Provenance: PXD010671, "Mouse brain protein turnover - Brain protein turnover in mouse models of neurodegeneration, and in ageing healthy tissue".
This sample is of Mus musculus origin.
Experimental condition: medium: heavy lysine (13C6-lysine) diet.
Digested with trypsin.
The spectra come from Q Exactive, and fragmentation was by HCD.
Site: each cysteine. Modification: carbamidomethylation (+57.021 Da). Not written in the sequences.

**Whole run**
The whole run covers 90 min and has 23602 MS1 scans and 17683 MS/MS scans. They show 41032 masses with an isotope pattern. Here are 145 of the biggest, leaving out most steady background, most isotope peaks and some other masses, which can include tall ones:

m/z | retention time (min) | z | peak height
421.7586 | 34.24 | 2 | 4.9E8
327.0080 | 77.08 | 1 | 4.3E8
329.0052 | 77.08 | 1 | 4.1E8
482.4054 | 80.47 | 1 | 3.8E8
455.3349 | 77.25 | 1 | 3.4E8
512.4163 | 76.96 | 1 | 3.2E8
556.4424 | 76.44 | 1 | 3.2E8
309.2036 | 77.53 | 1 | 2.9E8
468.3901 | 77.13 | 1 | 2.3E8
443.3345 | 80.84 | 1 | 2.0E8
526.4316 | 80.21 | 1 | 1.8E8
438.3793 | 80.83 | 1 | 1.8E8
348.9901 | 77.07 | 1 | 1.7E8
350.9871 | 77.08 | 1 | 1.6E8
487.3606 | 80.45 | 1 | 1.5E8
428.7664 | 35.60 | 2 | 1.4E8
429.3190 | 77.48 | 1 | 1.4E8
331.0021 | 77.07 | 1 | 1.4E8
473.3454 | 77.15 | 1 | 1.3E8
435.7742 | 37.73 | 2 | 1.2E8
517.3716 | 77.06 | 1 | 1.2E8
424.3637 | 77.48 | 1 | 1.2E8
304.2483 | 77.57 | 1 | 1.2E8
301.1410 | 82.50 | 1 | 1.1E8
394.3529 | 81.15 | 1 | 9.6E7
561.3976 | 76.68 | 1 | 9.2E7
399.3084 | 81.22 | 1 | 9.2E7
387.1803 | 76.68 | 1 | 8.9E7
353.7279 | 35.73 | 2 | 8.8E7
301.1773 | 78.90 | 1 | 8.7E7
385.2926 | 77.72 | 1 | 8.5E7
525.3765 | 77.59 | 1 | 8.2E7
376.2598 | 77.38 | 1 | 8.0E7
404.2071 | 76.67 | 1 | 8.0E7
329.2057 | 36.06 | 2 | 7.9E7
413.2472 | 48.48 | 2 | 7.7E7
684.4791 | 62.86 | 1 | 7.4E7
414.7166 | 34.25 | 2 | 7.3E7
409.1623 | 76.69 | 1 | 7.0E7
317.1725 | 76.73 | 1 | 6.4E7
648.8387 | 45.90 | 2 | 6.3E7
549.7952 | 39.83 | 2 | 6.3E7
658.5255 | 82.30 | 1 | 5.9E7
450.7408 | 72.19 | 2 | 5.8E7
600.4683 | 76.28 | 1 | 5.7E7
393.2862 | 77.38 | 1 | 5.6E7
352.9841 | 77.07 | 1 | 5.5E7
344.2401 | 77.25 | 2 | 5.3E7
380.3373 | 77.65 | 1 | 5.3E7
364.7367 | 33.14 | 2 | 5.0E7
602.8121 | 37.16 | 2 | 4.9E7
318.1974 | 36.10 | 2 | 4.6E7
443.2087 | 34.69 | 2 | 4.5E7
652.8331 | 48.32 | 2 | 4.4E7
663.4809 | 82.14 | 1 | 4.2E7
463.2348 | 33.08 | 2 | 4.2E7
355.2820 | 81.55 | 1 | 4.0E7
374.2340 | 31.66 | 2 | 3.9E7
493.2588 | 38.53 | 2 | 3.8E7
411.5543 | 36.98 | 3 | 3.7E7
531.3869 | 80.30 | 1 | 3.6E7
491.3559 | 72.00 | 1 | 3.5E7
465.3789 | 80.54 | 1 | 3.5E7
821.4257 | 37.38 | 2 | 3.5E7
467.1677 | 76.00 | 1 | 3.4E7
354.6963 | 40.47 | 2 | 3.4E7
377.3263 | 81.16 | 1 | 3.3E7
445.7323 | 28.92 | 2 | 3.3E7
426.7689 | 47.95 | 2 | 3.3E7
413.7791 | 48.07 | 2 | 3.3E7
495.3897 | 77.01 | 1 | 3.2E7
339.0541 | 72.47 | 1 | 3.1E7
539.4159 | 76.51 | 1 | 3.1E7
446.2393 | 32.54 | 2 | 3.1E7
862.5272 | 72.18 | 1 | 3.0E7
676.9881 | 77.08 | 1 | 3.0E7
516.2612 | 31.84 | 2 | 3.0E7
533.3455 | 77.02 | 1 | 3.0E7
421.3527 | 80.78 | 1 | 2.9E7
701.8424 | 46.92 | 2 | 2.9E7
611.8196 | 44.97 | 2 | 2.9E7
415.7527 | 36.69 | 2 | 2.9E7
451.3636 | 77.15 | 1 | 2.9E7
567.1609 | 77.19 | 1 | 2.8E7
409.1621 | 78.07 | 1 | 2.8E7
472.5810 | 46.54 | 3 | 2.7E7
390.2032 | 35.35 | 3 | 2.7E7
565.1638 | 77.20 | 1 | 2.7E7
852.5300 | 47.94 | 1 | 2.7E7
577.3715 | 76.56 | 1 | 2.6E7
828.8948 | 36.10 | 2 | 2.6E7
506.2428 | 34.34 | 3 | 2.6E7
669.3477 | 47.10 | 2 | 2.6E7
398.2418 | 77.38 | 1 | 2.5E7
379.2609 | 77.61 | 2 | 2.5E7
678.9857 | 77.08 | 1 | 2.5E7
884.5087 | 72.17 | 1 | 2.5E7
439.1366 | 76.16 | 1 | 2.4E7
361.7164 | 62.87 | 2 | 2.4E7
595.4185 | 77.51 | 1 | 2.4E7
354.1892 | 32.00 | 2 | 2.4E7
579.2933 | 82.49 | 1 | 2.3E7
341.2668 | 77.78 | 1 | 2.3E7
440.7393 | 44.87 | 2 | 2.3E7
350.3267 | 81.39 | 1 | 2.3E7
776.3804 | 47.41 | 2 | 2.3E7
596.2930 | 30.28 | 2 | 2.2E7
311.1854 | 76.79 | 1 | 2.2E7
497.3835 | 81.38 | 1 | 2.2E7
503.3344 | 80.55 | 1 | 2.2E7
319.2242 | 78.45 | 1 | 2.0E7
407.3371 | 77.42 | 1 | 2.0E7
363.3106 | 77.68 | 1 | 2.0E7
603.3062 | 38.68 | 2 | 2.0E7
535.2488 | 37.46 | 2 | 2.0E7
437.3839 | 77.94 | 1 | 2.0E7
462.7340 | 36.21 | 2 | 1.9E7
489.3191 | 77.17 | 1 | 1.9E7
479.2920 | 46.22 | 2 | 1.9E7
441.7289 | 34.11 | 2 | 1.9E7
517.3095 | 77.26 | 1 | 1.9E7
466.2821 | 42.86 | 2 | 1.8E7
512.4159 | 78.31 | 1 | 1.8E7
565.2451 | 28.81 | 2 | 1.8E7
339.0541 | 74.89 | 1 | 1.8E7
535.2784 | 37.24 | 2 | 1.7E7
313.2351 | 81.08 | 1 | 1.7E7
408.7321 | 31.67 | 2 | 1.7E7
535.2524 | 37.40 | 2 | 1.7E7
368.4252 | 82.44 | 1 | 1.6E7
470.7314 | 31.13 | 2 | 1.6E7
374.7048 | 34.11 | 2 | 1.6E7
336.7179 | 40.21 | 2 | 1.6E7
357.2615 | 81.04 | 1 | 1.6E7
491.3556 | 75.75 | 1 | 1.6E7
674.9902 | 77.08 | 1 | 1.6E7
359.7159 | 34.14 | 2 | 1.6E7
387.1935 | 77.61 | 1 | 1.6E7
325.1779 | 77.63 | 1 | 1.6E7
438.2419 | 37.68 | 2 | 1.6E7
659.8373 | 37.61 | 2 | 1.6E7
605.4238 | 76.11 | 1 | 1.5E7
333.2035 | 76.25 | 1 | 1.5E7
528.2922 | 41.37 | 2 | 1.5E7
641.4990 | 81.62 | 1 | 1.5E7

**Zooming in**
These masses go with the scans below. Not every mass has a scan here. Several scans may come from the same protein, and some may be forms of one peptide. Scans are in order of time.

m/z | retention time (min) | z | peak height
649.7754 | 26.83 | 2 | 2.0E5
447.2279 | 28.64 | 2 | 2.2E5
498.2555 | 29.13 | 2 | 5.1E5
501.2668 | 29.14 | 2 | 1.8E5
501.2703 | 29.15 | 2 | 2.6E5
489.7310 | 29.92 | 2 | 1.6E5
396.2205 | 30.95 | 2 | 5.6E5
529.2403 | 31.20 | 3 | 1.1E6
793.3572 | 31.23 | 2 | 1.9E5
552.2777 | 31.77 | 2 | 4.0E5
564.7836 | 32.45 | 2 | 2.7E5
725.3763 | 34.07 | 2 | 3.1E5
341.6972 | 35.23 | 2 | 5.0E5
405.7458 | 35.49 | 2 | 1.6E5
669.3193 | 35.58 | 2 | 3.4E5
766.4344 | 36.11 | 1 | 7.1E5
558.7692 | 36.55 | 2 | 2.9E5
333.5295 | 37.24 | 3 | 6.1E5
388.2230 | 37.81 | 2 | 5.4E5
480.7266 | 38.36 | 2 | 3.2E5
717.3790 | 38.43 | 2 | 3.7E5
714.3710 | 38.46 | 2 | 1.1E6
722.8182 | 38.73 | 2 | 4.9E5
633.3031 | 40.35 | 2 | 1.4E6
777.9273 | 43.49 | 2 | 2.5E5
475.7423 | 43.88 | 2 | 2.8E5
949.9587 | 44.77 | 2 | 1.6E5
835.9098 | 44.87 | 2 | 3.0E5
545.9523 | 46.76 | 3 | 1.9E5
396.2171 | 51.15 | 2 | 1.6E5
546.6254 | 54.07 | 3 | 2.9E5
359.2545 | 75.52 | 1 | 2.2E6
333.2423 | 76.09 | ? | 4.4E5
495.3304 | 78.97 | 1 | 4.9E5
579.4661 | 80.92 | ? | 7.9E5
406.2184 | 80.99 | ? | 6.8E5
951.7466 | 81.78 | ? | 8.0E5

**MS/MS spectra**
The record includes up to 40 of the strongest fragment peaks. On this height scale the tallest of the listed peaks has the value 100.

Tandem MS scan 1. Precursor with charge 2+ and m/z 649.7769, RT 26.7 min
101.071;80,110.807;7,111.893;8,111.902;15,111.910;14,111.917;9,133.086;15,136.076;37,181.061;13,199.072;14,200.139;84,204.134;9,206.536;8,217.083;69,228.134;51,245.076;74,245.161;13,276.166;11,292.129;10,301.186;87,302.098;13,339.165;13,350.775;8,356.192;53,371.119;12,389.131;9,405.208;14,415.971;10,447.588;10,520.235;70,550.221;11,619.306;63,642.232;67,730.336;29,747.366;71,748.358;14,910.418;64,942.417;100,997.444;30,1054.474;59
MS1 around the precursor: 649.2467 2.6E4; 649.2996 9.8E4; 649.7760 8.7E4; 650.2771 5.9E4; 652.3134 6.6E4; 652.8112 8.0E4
Best candidate: DEGSYQVDETR [99%]
What each peak is:
101.071 → imm Q
136.076 → imm Y
200.139 → int QV-CO
217.083 → a2
228.134 → int QV
245.076 → b2
276.166 → y2
292.129 → int YQ
302.098 → b3
371.119 → b4-H2O
389.131 → b4
405.208 → y3
520.235 → y4
619.306 → y5
730.336 → y6-NH3
747.366 → y6
910.418 → y7
997.444 → y8
1054.474 → y9

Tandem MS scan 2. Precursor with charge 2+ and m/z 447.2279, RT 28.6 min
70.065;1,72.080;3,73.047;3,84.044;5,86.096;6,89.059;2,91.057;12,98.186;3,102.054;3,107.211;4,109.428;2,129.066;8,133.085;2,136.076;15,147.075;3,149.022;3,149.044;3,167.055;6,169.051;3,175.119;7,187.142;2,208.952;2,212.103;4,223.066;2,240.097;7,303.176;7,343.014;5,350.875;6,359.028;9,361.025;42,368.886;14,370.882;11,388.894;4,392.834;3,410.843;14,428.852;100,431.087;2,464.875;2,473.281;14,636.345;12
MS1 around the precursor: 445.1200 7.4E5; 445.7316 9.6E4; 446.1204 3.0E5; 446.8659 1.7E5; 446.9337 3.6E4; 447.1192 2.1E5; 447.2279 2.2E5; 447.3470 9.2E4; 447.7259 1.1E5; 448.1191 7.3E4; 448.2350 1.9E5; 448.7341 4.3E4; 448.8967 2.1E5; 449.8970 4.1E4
Best candidate: EQYGIQR [95%]
What each peak is:
84.044 → imm E-H2O
86.096 → imm L/I
102.054 → a1
136.076 → imm Y
175.119 → y1
240.097 → b2-H2O
303.176 → y2
473.281 → y4
636.345 → y5

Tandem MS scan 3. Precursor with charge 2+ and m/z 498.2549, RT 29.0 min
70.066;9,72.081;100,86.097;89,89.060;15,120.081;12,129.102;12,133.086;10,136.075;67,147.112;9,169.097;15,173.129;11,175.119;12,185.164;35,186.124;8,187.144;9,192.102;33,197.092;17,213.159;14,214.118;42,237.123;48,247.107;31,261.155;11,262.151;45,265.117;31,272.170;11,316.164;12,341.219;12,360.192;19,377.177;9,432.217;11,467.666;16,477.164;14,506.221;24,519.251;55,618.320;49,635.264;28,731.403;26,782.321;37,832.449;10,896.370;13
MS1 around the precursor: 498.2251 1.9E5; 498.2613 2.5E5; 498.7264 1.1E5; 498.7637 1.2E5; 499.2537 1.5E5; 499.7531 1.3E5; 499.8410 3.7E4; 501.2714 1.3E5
Best candidate: YTIVSGNNK [90%]
What each peak is:
72.081 → imm V
86.097 → imm L/I
129.102 → y1-H2O
136.075 → imm Y
147.112 → y1
185.164 → int IV-CO
213.159 → int IV
237.123 → a2
247.107 → b2-H2O
261.155 → y2
265.117 → b2
360.192 → b3-H2O
432.217 → y4
519.251 → y5
618.320 → y6
731.403 → y7
832.449 → y8
Probably co-isolated: VNFEEDSR [z=2] - y1 175.119, b2 214.118, y2 262.151, y3 377.177, y4 506.221, y5 635.264, y7 896.370

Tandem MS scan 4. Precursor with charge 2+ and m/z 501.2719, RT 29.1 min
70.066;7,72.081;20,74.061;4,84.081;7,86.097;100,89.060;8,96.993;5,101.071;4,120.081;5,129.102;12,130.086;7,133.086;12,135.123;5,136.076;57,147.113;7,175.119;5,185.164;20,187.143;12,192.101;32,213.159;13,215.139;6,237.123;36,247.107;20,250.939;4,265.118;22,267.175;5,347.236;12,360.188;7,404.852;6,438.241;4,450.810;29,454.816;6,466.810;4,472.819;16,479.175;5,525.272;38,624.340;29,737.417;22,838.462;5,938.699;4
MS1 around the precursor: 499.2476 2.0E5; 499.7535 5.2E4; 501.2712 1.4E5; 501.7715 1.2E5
Against scan 3, the neutral mass is about 6.03 Da heavier. Recurring here: scan 3's b2. Moved by the same mass: scan 3's y4 to 438.241, y6 to 624.340.
Best candidate: YTIVSGNNK(+6.02) [99%]
What each peak is:
72.081 → imm V
74.061 → imm T
86.097 → imm L/I
135.123 → y1-H2O
136.076 → imm Y
185.164 → int IV-CO
187.143 → int TI-CO
213.159 → int IV
215.139 → int TI
237.123 → a2
247.107 → b2-H2O
265.118 → b2
267.175 → y2
360.188 → b3-H2O
438.241 → y4
525.272 → y5
624.340 → y6
737.417 → y7

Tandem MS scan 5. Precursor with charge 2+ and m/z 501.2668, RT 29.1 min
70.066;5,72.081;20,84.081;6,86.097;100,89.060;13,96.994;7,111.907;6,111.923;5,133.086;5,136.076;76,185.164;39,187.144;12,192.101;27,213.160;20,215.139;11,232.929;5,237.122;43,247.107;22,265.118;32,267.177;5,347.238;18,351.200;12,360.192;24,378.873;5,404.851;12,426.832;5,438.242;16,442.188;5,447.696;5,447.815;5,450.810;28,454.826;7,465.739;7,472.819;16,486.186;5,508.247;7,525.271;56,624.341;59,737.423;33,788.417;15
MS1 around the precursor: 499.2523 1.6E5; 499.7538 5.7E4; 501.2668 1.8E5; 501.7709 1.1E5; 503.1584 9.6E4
Same precursor as scan 4 and at about the same time. The peaks in common include scan 4's b2, y2, y4, y5, y6 and y7.
Best candidate: YTIVSGNNK(+6.02) [99%]
What each peak is:
72.081 → imm V
86.097 → imm L/I
136.076 → imm Y
185.164 → int IV-CO
187.144 → int TI-CO
213.160 → int IV
215.139 → int TI
237.122 → a2
247.107 → b2-H2O
265.118 → b2
267.177 → y2
360.192 → b3-H2O
438.242 → y4
508.247 → y5-NH3
525.271 → y5
624.341 → y6
737.423 → y7

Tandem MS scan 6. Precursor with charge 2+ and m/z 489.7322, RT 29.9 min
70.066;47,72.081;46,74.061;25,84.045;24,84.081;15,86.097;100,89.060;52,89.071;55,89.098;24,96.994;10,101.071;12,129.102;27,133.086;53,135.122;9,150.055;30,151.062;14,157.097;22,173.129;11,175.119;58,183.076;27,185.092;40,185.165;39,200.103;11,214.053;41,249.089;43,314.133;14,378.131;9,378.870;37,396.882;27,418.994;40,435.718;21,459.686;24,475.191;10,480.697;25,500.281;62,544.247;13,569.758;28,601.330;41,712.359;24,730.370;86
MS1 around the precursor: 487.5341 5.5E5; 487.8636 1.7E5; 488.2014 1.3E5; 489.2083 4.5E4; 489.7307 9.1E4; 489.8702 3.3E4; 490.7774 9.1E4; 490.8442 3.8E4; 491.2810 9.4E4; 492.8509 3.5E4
Best candidate: TM(+15.99)ETPLDR [99%]
What each peak is:
70.066 → imm P
74.061 → a1
84.045 → imm E-H2O
86.097 → imm L/I
175.119 → y1
185.092 → b2-CH4SO
249.089 → b2
314.133 → b3-CH4SO
378.131 → b3
500.281 → y4
601.330 → y5
712.359 → y6-H2O
730.370 → y6

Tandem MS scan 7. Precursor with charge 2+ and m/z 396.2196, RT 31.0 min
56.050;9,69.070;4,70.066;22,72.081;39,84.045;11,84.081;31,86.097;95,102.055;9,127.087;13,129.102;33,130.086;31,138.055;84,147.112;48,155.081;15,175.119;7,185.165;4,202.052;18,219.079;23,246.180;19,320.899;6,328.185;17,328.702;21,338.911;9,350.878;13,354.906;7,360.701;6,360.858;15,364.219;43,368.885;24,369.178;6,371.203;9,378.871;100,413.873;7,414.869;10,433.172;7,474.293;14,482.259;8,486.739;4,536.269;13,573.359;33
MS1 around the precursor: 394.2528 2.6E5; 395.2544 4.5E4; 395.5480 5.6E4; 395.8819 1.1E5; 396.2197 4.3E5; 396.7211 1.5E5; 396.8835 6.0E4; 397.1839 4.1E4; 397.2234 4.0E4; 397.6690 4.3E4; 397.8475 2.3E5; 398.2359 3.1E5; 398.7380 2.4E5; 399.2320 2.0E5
Best candidate: AM(+15.99)VDIVK [99%]
What each peak is:
72.081 → imm V
84.081 → imm K-NH3
86.097 → imm L/I
129.102 → y1-H2O
130.086 → y1-NH3
147.112 → y1
155.081 → b2-CH4SO
219.079 → b2
246.180 → y2
328.185 → int VDI
328.702 → y6-CH4SO++
360.701 → y6++
364.219 → parent-CH4SO++
369.178 → b4-CH4SO
433.172 → b4
474.293 → y4
482.259 → b5-CH4SO
573.359 → y5

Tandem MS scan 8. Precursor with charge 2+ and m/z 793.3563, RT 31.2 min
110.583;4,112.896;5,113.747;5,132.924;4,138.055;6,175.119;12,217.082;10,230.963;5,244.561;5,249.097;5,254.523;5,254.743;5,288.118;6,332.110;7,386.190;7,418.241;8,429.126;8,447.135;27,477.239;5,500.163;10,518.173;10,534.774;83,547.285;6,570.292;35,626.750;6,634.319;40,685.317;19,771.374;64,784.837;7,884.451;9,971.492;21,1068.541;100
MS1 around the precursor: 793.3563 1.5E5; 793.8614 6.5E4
Best candidate: TDDDAPSLHSETAAR [99%]
What each peak is:
175.119 → y1
217.082 → b2
332.110 → b3
386.190 → y7++
418.241 → y4
429.126 → b4-H2O
447.135 → b4
477.239 → y9-H2O++
500.163 → b5-H2O
518.173 → b5
534.774 → y10++
547.285 → y5
570.292 → y11++
634.319 → y6
685.317 → y13++
771.374 → y7
784.837 → parent-NH3++
884.451 → y8
971.492 → y9
1068.541 → y10

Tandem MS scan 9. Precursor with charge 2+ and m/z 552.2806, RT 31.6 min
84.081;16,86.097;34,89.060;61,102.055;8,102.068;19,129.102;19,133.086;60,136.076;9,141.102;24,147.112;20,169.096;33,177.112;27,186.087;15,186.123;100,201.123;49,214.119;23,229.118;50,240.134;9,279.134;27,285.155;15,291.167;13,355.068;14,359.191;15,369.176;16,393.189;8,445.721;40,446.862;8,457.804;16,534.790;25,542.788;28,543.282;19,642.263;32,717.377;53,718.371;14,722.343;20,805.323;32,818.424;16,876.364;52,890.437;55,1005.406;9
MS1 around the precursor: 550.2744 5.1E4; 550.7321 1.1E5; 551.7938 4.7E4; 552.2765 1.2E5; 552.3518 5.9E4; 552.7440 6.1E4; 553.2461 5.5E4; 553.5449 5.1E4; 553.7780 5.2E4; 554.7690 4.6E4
Best candidate: NVPANFNEAK [45%]; or another sequence or form [55%]
What each peak is:
84.081 → imm K-NH3
102.055 → imm E
129.102 → y1-H2O
147.112 → y1
186.123 → a2
201.123 → y2-NH3
214.119 → b2
445.721 → y8++
722.343 → y6
890.437 → y8
Probably co-isolated: VEAYGCSYR [z=2] - b2 229.118, y5 642.263, y6 805.323, y7 876.364, y8 1005.406

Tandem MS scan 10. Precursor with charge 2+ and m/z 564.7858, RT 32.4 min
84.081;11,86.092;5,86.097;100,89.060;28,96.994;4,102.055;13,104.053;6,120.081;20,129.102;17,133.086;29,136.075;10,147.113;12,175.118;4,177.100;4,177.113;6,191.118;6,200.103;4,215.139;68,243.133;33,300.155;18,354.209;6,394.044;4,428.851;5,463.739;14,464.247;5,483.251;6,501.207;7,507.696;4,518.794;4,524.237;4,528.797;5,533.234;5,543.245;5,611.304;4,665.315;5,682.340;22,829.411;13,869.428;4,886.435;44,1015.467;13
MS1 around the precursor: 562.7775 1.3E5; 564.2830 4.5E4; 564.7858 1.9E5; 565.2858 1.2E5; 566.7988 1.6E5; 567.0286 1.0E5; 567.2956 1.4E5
Best candidate: LEGFAQENSK(+6.02) [99%]
What each peak is:
86.097 → imm L/I
102.055 → imm E
120.081 → imm F
200.103 → int AQ
215.139 → a2
243.133 → b2
300.155 → b3
354.209 → y3
483.251 → y4
611.304 → y5
665.315 → y6-NH3
682.340 → y6
829.411 → y7
886.435 → y8
1015.467 → y9

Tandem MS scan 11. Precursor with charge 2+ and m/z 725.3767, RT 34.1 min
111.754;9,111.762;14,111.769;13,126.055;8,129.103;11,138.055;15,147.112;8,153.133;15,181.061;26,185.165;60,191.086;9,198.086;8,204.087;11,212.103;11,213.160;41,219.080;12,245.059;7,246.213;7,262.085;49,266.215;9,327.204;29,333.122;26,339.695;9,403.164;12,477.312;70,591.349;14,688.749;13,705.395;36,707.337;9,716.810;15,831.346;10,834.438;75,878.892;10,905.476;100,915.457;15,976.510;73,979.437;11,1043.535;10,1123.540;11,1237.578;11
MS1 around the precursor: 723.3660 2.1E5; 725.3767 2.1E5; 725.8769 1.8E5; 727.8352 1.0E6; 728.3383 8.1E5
Best candidate: VLNM(+15.99)AAENNPNIK(+6.02) [99%]
What each peak is:
153.133 → y1
185.165 → a2
191.086 → int M(+15.99)A-CO
212.103 → int NP
213.160 → b2
219.080 → int M(+15.99)A
262.085 → int NM(+15.99)
266.215 → y2
327.204 → b3
333.122 → int NM(+15.99)A
477.312 → y4
591.349 → y5
705.395 → y6
834.438 → y7
905.476 → y8
976.510 → y9
1123.540 → y10
1237.578 → y11

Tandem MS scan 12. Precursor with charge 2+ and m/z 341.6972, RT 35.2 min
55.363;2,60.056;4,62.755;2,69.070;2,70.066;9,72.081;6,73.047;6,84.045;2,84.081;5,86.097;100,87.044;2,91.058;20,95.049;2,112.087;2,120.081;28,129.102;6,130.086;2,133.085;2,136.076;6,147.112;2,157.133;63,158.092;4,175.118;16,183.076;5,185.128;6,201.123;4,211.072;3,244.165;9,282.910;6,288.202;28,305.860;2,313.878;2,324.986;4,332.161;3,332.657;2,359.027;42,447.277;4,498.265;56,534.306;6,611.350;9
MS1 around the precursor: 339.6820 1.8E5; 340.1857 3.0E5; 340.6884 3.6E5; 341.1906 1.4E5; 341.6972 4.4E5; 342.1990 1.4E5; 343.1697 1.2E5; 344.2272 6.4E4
Best candidate: AAPAQPK [90%]
What each peak is:
70.066 → imm P
84.045 → imm Q-NH3
84.081 → imm K-NH3
129.102 → y1-H2O
130.086 → y1-NH3
147.112 → y1
244.165 → y2
611.350 → y6

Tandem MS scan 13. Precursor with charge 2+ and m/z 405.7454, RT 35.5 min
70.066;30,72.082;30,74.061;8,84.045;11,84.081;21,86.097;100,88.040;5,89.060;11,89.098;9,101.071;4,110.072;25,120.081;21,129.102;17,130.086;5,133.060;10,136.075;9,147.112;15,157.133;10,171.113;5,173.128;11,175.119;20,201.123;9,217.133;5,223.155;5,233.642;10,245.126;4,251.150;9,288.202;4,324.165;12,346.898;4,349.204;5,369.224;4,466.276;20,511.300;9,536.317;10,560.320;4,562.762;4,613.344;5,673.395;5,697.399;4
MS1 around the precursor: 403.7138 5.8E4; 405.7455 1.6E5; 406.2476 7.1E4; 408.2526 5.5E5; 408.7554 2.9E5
Best candidate: LSVHINK [90%]
What each peak is:
72.082 → imm V
84.081 → imm K-NH3
86.097 → imm L/I
110.072 → imm H
129.102 → y1-H2O
130.086 → y1-NH3
147.112 → y1
173.128 → a2
201.123 → b2
223.155 → int HI-CO
251.150 → int HI
324.165 → int SVH
349.204 → y6++
511.300 → y4
697.399 → y6

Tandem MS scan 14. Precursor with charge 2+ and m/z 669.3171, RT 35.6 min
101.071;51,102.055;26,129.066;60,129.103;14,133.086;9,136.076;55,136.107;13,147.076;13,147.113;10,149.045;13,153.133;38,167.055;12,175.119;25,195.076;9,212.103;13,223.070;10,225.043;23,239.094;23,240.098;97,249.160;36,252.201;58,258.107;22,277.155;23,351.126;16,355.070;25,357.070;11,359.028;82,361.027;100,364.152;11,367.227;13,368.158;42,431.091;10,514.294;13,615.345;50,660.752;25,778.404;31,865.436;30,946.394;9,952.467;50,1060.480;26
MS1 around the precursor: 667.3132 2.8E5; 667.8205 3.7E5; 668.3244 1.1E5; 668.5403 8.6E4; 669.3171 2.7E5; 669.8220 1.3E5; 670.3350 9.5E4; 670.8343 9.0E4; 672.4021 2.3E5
Best candidate: EQQSSYTFDVK(+6.02) [99%]
What each peak is:
101.071 → imm Q
102.055 → a1
136.076 → imm Y
136.107 → y1-NH3
153.133 → y1
240.098 → b2-H2O
252.201 → y2
258.107 → b2
367.227 → y3
368.158 → b3-H2O
514.294 → y4
615.345 → y5
778.404 → y6
865.436 → y7
952.467 → y8

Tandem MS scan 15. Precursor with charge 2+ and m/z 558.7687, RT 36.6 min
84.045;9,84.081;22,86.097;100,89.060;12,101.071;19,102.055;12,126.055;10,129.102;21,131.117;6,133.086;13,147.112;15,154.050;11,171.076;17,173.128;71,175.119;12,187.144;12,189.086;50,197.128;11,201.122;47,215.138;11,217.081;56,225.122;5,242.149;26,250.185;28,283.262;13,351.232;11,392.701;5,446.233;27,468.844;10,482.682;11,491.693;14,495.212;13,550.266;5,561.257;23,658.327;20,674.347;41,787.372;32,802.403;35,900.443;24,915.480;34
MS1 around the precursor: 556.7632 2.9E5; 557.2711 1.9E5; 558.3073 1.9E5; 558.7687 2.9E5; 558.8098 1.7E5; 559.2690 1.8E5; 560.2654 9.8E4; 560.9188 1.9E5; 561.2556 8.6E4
Best candidate: SEIECFTPK(+6.02) [99%]
What each peak is:
84.045 → imm E-H2O
86.097 → imm L/I
102.055 → imm E
189.086 → a2
217.081 → b2
250.185 → y2
351.232 → y3
658.327 → y5
787.372 → y6

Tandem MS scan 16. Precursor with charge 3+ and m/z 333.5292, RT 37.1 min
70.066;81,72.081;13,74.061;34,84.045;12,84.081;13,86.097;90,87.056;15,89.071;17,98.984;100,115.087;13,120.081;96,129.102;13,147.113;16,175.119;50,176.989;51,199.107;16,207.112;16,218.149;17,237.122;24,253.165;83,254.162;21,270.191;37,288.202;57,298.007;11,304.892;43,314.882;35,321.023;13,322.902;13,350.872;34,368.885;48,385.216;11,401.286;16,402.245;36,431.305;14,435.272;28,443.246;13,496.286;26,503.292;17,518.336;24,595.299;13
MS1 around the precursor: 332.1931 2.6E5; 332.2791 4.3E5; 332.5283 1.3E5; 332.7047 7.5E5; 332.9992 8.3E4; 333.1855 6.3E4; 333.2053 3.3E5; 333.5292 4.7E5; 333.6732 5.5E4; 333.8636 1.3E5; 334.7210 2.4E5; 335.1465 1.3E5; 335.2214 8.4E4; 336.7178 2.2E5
Best candidate: LRPETNLR [99%]
What each peak is:
70.066 → imm P
74.061 → imm T
84.045 → imm E-H2O
86.097 → imm L/I
87.056 → imm N
175.119 → y1
253.165 → b2-NH3
270.191 → b2
288.202 → y2
385.216 → y3-NH3
402.245 → y3
443.246 → y7++
496.286 → b4
503.292 → y4

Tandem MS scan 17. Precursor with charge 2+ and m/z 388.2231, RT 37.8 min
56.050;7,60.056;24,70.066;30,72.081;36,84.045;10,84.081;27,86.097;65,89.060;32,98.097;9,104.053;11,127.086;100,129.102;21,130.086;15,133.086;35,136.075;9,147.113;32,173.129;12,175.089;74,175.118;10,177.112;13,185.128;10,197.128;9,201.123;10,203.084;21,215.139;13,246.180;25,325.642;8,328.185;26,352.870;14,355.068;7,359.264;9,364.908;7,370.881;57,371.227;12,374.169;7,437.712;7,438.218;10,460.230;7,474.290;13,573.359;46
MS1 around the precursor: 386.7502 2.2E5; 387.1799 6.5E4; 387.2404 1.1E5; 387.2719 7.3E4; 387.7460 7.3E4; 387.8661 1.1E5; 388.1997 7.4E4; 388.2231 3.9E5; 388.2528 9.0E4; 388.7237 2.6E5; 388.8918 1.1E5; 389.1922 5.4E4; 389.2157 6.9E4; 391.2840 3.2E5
Relative to scan 7, this peptide measures about 15.99 Da lighter. The peaks in common include scan 7's y1, y2, y4 and y5. Shifted by that mass: scan 7's b2 to 203.084.
Best candidate: AMVDIVK [99%]
What each peak is:
72.081 → imm V
84.081 → imm K-NH3
86.097 → imm L/I
104.053 → imm M
129.102 → y1-H2O
130.086 → y1-NH3
147.113 → y1
175.089 → a2
203.084 → b2
246.180 → y2
328.185 → int VDI
359.264 → y3
474.290 → y4
573.359 → y5

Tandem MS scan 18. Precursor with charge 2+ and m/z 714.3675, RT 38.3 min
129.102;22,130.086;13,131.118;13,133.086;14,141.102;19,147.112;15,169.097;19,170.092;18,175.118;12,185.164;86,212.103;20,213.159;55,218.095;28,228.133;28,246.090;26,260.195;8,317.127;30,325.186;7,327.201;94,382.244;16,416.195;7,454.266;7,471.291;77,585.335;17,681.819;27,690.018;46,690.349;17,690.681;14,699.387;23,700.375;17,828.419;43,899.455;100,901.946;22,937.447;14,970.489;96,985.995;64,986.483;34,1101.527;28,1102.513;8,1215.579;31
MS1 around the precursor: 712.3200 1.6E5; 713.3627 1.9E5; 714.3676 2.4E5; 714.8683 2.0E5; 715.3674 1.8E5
Against scan 11, this peptide measures about 22.02 Da lighter. The peaks in common include that scan's b2 and b3. Shifted by that mass: scan 11's y10 to 1101.527, y11 to 1215.579.
Best candidate: VLNMAAENNPNIK [99%]
What each peak is:
129.102 → y1-H2O
130.086 → y1-NH3
147.112 → y1
185.164 → a2
212.103 → int NP
213.159 → b2
218.095 → int NM-CO
228.133 → int LN
246.090 → int NM
260.195 → y2
317.127 → int NMA
325.186 → int PNI
327.201 → b3
454.266 → y4-NH3
471.291 → y4
585.335 → y5
828.419 → y7
899.455 → y8
970.489 → y9
1101.527 → y10
1215.579 → y11

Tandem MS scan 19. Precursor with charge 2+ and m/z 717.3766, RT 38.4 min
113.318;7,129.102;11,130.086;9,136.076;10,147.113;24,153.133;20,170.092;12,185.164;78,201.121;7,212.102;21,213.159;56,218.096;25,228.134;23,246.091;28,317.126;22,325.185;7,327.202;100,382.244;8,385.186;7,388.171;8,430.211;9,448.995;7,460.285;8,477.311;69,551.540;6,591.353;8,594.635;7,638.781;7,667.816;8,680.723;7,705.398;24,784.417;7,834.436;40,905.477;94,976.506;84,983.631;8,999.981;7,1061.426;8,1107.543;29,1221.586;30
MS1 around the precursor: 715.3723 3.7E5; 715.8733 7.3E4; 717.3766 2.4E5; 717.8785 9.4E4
Against scan 18, the neutral mass is about 6.02 Da heavier. The peaks in common include scan 18's b2 and b3. Moved by the same mass: that scan's y1 to 153.133, y4 to 477.311, y5 to 591.353, y7 to 834.436, y8 to 905.477.
Best candidate: VLNMAAENNPNIK(+6.02) [99%]
What each peak is:
153.133 → y1
185.164 → a2
212.102 → int NP
213.159 → b2
218.096 → int NM-CO
228.134 → int LN
246.091 → int NM
317.126 → int NMA
325.185 → int PNI
327.202 → b3
430.211 → int LNMA
460.285 → y4-NH3
477.311 → y4
591.353 → y5
705.398 → y6
834.436 → y7
905.477 → y8
976.506 → y9
1107.543 → y10
1221.586 → y11

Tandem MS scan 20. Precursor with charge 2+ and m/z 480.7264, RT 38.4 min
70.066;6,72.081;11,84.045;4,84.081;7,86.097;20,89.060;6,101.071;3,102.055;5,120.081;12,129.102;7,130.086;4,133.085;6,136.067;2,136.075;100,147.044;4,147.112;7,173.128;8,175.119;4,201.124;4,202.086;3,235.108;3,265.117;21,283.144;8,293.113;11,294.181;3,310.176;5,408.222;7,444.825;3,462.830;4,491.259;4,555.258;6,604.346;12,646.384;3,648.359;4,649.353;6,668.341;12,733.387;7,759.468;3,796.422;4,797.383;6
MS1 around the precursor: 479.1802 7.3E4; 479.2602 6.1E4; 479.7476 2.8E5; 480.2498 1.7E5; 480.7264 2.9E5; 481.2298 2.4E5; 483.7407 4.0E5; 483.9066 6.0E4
Best candidate: YEIM(+15.99)NFK [99%]
What each peak is:
84.045 → imm E-H2O
84.081 → imm K-NH3
86.097 → imm L/I
102.055 → imm E
120.081 → imm F
129.102 → y1-H2O
130.086 → y1-NH3
136.075 → imm Y
147.112 → y1
265.117 → a2
293.113 → b2
294.181 → y2
408.222 → y3
491.259 → y4-CH4SO
555.258 → y4
604.346 → y5-CH4SO
668.341 → y5
733.387 → y6-CH4SO
797.383 → y6

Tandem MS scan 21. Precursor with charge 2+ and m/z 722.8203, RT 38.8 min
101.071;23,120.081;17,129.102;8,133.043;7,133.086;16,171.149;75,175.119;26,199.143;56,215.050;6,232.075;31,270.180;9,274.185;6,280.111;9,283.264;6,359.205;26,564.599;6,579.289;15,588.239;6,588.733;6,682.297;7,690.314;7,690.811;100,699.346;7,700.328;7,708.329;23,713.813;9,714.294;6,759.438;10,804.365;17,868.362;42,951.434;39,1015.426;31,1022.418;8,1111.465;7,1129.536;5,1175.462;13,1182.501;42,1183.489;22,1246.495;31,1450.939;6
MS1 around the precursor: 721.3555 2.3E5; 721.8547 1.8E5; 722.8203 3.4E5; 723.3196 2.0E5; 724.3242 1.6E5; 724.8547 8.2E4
Best candidate: VVACFCEGM(+15.99)TVR [99%]
What each peak is:
120.081 → imm F
133.043 → imm C(cam)
171.149 → a2
175.119 → y1
199.143 → b2
232.075 → int AC
270.180 → b3
274.185 → y2
579.289 → y5
588.239 → y9++
690.314 → y6-H2O
708.329 → y6
713.813 → parent-H2O++
804.365 → y7-CH4SO
868.362 → y7
951.434 → y8-CH4SO
1015.426 → y8
1111.465 → y9-CH4SO
1175.462 → y9
1182.501 → y10-CH4SO
1246.495 → y10

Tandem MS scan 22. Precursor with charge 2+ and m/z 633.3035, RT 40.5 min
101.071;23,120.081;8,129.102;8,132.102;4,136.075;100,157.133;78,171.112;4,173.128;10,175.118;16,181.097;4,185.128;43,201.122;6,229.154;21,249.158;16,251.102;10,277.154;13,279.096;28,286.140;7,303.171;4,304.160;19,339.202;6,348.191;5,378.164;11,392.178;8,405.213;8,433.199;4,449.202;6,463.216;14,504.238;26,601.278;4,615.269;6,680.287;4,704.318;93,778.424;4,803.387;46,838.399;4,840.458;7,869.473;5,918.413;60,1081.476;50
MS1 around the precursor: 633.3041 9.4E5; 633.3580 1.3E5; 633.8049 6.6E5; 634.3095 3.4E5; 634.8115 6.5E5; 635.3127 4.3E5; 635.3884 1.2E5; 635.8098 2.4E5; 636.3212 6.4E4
Best candidate: ALYDVAEAEER [99%]
What each peak is:
136.075 → imm Y
157.133 → a2
171.112 → int VA
175.118 → y1
185.128 → b2
249.158 → int LY-CO
251.102 → int YD-CO
277.154 → int LY
279.096 → int YD
286.140 → int DVA
304.160 → y2
348.191 → b3
378.164 → int YDV
392.178 → int LYD
433.199 → y3
449.202 → int YDVA
463.216 → b4
504.238 → y4
615.269 → y5-H2O
704.318 → y6
803.387 → y7
918.413 → y8
1081.476 → y9

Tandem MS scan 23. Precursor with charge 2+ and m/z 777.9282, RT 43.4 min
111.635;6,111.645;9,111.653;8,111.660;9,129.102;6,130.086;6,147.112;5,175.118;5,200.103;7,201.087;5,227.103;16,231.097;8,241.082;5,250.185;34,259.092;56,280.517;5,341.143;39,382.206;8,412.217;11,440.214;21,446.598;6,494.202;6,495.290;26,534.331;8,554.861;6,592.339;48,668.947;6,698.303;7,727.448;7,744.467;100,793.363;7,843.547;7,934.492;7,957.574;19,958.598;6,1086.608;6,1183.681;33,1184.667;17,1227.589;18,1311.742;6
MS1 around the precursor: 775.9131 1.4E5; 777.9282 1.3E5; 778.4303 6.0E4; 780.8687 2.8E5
Best candidate: EELPENVPIGNIPK(+6.02) [99%]
What each peak is:
227.103 → int PE
231.097 → a2
241.082 → b2-H2O
250.185 → y2
259.092 → b2
341.143 → int PEN
382.206 → int PIGN
440.214 → int PENV
495.290 → int PIGNI
534.331 → y5
592.339 → y11++
727.448 → y7-NH3
744.467 → y7
793.363 → b7-H2O
843.547 → y8
957.574 → y9
1086.608 → y10
1183.681 → y11

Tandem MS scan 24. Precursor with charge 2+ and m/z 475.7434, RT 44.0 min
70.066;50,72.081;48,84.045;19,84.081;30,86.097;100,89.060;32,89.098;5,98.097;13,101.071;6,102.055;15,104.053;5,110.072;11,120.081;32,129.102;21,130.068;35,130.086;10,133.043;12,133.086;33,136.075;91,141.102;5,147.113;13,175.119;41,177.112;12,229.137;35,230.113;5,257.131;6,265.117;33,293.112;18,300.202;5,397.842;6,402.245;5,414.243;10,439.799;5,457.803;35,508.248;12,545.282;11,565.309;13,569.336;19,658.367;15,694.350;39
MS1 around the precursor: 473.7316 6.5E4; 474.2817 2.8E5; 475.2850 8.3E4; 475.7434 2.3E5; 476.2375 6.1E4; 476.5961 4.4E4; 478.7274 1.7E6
Against scan 20, the neutral mass is about 9.97 Da lighter. Recurring here: that scan's b2. Moved by the same mass: that scan's y4 to 545.282, y5 to 658.367.
Best candidate: YEIMNFK(+6.02) [55%]; or another sequence or form [45%]
What each peak is:
84.045 → imm E-H2O
86.097 → imm L/I
102.055 → imm E
104.053 → imm M
120.081 → imm F
136.075 → imm Y
265.117 → a2
293.112 → b2
300.202 → y2
414.243 → y3
545.282 → y4
658.367 → y5

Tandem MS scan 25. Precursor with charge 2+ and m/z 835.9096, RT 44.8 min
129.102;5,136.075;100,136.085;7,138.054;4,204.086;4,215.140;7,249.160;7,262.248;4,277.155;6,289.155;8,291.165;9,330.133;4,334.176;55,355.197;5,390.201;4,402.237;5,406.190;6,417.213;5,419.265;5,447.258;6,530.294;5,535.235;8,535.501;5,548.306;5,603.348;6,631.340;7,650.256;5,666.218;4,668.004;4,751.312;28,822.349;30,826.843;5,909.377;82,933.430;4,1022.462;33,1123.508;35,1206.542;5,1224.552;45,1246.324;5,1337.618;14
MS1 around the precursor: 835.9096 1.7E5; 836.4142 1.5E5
Best candidate: GLYLTTISATDEDSGK [99%]
What each peak is:
129.102 → y1-H2O
136.075 → imm Y
215.140 → int LT
249.160 → int LY-CO
277.155 → int LY
291.165 → y3
334.176 → b3
406.190 → y4
419.265 → a4
447.258 → b4
530.294 → b5-H2O
535.235 → y5
548.306 → b5
631.340 → b6-H2O
650.256 → y6
751.312 → y7
822.349 → y8
909.377 → y9
1022.462 → y10
1123.508 → y11
1206.542 → y12-H2O
1224.552 → y12

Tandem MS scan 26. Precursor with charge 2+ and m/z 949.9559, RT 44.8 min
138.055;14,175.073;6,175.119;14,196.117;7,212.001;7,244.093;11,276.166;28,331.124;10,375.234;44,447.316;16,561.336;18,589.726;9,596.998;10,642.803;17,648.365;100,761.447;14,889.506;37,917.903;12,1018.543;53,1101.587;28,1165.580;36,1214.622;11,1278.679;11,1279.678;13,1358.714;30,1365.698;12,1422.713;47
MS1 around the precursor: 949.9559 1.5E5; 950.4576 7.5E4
Best candidate: SSSSQGSLM(+15.99)EQISSVVTR [99%]
What each peak is:
175.073 → b2
175.119 → y1
244.093 → b3-H2O
276.166 → y2
331.124 → b4-H2O
375.234 → y3
561.336 → y5
648.365 → y6
761.447 → y7
889.506 → y8
1018.543 → y9
1101.587 → y10-CH4SO
1165.580 → y10
1278.679 → y11
1279.678 → y11 M+1
1358.714 → y13-CH4SO
1365.698 → y12
1422.713 → y13

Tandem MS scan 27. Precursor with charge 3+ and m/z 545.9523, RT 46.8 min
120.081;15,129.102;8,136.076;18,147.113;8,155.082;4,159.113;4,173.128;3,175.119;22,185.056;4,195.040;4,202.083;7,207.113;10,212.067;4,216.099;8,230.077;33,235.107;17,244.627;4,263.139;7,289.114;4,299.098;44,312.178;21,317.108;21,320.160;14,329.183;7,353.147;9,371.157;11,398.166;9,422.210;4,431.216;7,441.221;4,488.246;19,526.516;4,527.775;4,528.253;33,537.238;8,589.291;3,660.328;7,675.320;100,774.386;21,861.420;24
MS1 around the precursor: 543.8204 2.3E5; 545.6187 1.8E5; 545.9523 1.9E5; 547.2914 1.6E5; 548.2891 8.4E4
Best candidate: DKGVNSFLVFM(+15.99)AYK as its M+1 isotope [55%]; or another sequence or form [45%]
What each peak is:
120.081 → imm F
129.102 → y1-H2O
136.076 → imm Y
147.113 → y1
528.253 → y4
675.320 → y5
774.386 → y6

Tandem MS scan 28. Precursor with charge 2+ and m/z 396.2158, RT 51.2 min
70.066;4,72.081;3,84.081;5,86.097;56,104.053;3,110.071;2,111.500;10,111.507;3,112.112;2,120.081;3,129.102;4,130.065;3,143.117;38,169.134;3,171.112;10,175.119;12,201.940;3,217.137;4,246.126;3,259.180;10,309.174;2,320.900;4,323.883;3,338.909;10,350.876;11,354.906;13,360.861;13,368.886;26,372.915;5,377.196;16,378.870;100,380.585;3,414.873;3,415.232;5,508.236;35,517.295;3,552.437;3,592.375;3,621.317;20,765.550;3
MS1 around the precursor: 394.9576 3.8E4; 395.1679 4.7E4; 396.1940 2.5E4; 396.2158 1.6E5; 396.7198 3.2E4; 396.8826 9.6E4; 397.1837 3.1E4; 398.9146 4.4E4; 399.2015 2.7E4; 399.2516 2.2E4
Best candidate: GLLMAMR [95%]
What each peak is:
86.097 → imm L/I
104.053 → imm M
143.117 → a2
171.112 → b2
175.119 → y1
377.196 → y3
415.232 → b4
508.236 → y4
621.317 → y5

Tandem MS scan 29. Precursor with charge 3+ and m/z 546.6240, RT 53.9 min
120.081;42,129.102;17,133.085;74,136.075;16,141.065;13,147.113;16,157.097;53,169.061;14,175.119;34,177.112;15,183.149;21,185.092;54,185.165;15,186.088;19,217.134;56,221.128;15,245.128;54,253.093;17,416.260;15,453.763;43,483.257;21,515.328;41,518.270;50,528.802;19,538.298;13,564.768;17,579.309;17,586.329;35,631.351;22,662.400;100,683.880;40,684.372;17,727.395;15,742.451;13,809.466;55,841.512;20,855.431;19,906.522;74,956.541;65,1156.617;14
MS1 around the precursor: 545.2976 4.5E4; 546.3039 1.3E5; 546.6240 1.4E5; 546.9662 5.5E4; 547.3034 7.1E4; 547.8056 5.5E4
Best candidate: SPSPISTLSHLAGSAGR [90%]
What each peak is:
157.097 → a2
175.119 → y1
185.092 → b2
518.270 → y6
631.351 → y7
683.880 → y14++
727.395 → y15++
855.431 → y9
1156.617 → y12
Probably co-isolated: ANPFFVLQR [z=2] - b2 186.088, y3 416.260, y4 515.328, y5 662.400, y6 809.466, y7 906.522

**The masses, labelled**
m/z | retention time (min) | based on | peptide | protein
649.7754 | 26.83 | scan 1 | DEGSYQVDETR | Nrxn3
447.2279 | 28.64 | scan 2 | EQYGIQR | Grm5 (or a close relative)
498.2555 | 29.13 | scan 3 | YTIVSGNNK | Pcdh9
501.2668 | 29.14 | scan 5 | YTIVSGNNK(+6.02) | Pcdh9
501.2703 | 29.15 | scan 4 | YTIVSGNNK(+6.02) | Pcdh9
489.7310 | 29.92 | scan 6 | TM(+15.99)ETPLDR | Pcdh9
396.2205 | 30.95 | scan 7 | AM(+15.99)VDIVK | Grm5 (or a close relative)
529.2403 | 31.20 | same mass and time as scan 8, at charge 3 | TDDDAPSLHSETAAR | Grm5
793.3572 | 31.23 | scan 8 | TDDDAPSLHSETAAR | Grm5
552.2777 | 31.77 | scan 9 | NVPANFNEAK (only a guess) | Grm5 (or a close relative), if the peptide is right
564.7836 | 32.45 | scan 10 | LEGFAQENSK(+6.02) | Grm5
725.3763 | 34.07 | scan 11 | VLNM(+15.99)AAENNPNIK(+6.02) | Nrxn3
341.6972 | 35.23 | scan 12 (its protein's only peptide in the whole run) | AAPAQPK | Aqr (rests on one peptide)
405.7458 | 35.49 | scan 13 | LSVHINK | Grm5
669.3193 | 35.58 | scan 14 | EQQSSYTFDVK(+6.02) | Pcdh9
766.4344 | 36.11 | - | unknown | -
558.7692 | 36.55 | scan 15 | SEIECFTPK(+6.02) | Grm5
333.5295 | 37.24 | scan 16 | LRPETNLR | Grm5
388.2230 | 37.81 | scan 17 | AMVDIVK | Grm5 (or a close relative)
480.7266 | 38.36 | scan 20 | YEIM(+15.99)NFK | Grm5
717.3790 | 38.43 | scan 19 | VLNMAAENNPNIK(+6.02) | Nrxn3
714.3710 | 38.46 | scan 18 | VLNMAAENNPNIK | Nrxn3
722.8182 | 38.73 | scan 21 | VVACFCEGM(+15.99)TVR | Grm5
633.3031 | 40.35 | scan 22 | ALYDVAEAEER | Grm5
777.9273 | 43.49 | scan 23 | EELPENVPIGNIPK(+6.02) | Pcdh9
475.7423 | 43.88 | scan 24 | YEIMNFK(+6.02) (uncertain) | Grm5, if the peptide is right
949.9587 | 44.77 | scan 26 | SSSSQGSLM(+15.99)EQISSVVTR | Grm5
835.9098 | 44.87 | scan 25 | GLYLTTISATDEDSGK | Pcdh9
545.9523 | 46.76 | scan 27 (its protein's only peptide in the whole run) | DKGVNSFLVFM(+15.99)AYK as its M+1 isotope (uncertain) | Dpysl4, if the peptide is right (rests on one peptide)
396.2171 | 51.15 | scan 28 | GLLMAMR | Grm5
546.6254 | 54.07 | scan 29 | SPSPISTLSHLAGSAGR | Grm5
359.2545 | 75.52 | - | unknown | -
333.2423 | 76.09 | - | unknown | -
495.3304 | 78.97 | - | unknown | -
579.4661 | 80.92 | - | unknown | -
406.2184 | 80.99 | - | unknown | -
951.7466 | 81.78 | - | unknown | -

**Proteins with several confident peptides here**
- Scans 1, 11, 18 and 19: 2 peptides of Neurexin-3 (Nrxn3, Q6P9K9). These scans cover residues 1273-1285 and 1524-1534 of its 1571 residues.
- Scans 2, 7, 8, 10, 13, 15, 16, 17, 20, 21, 22, 26, 28 and 29: 13 peptides of Metabotropic glutamate receptor 5 (Grm5, Q3UVX5). These scans cover residues 62-68, 200-206, 272-290, 343-350, 366-375, 465-471, 887-895, 932-938, 995-1005 and 1014-1063 of its 1203 residues. 2 of the peptides could also come from a close relative. Scans 9 and 24 may belong here too.
- Scans 3, 4, 5, 6, 14, 23 and 25: 5 peptides of Protocadherin 9 (Pcdh9, F8VPK8). These scans cover residues 32-45, 485-500, 636-646, 715-723 and 791-798 of its 1237 residues.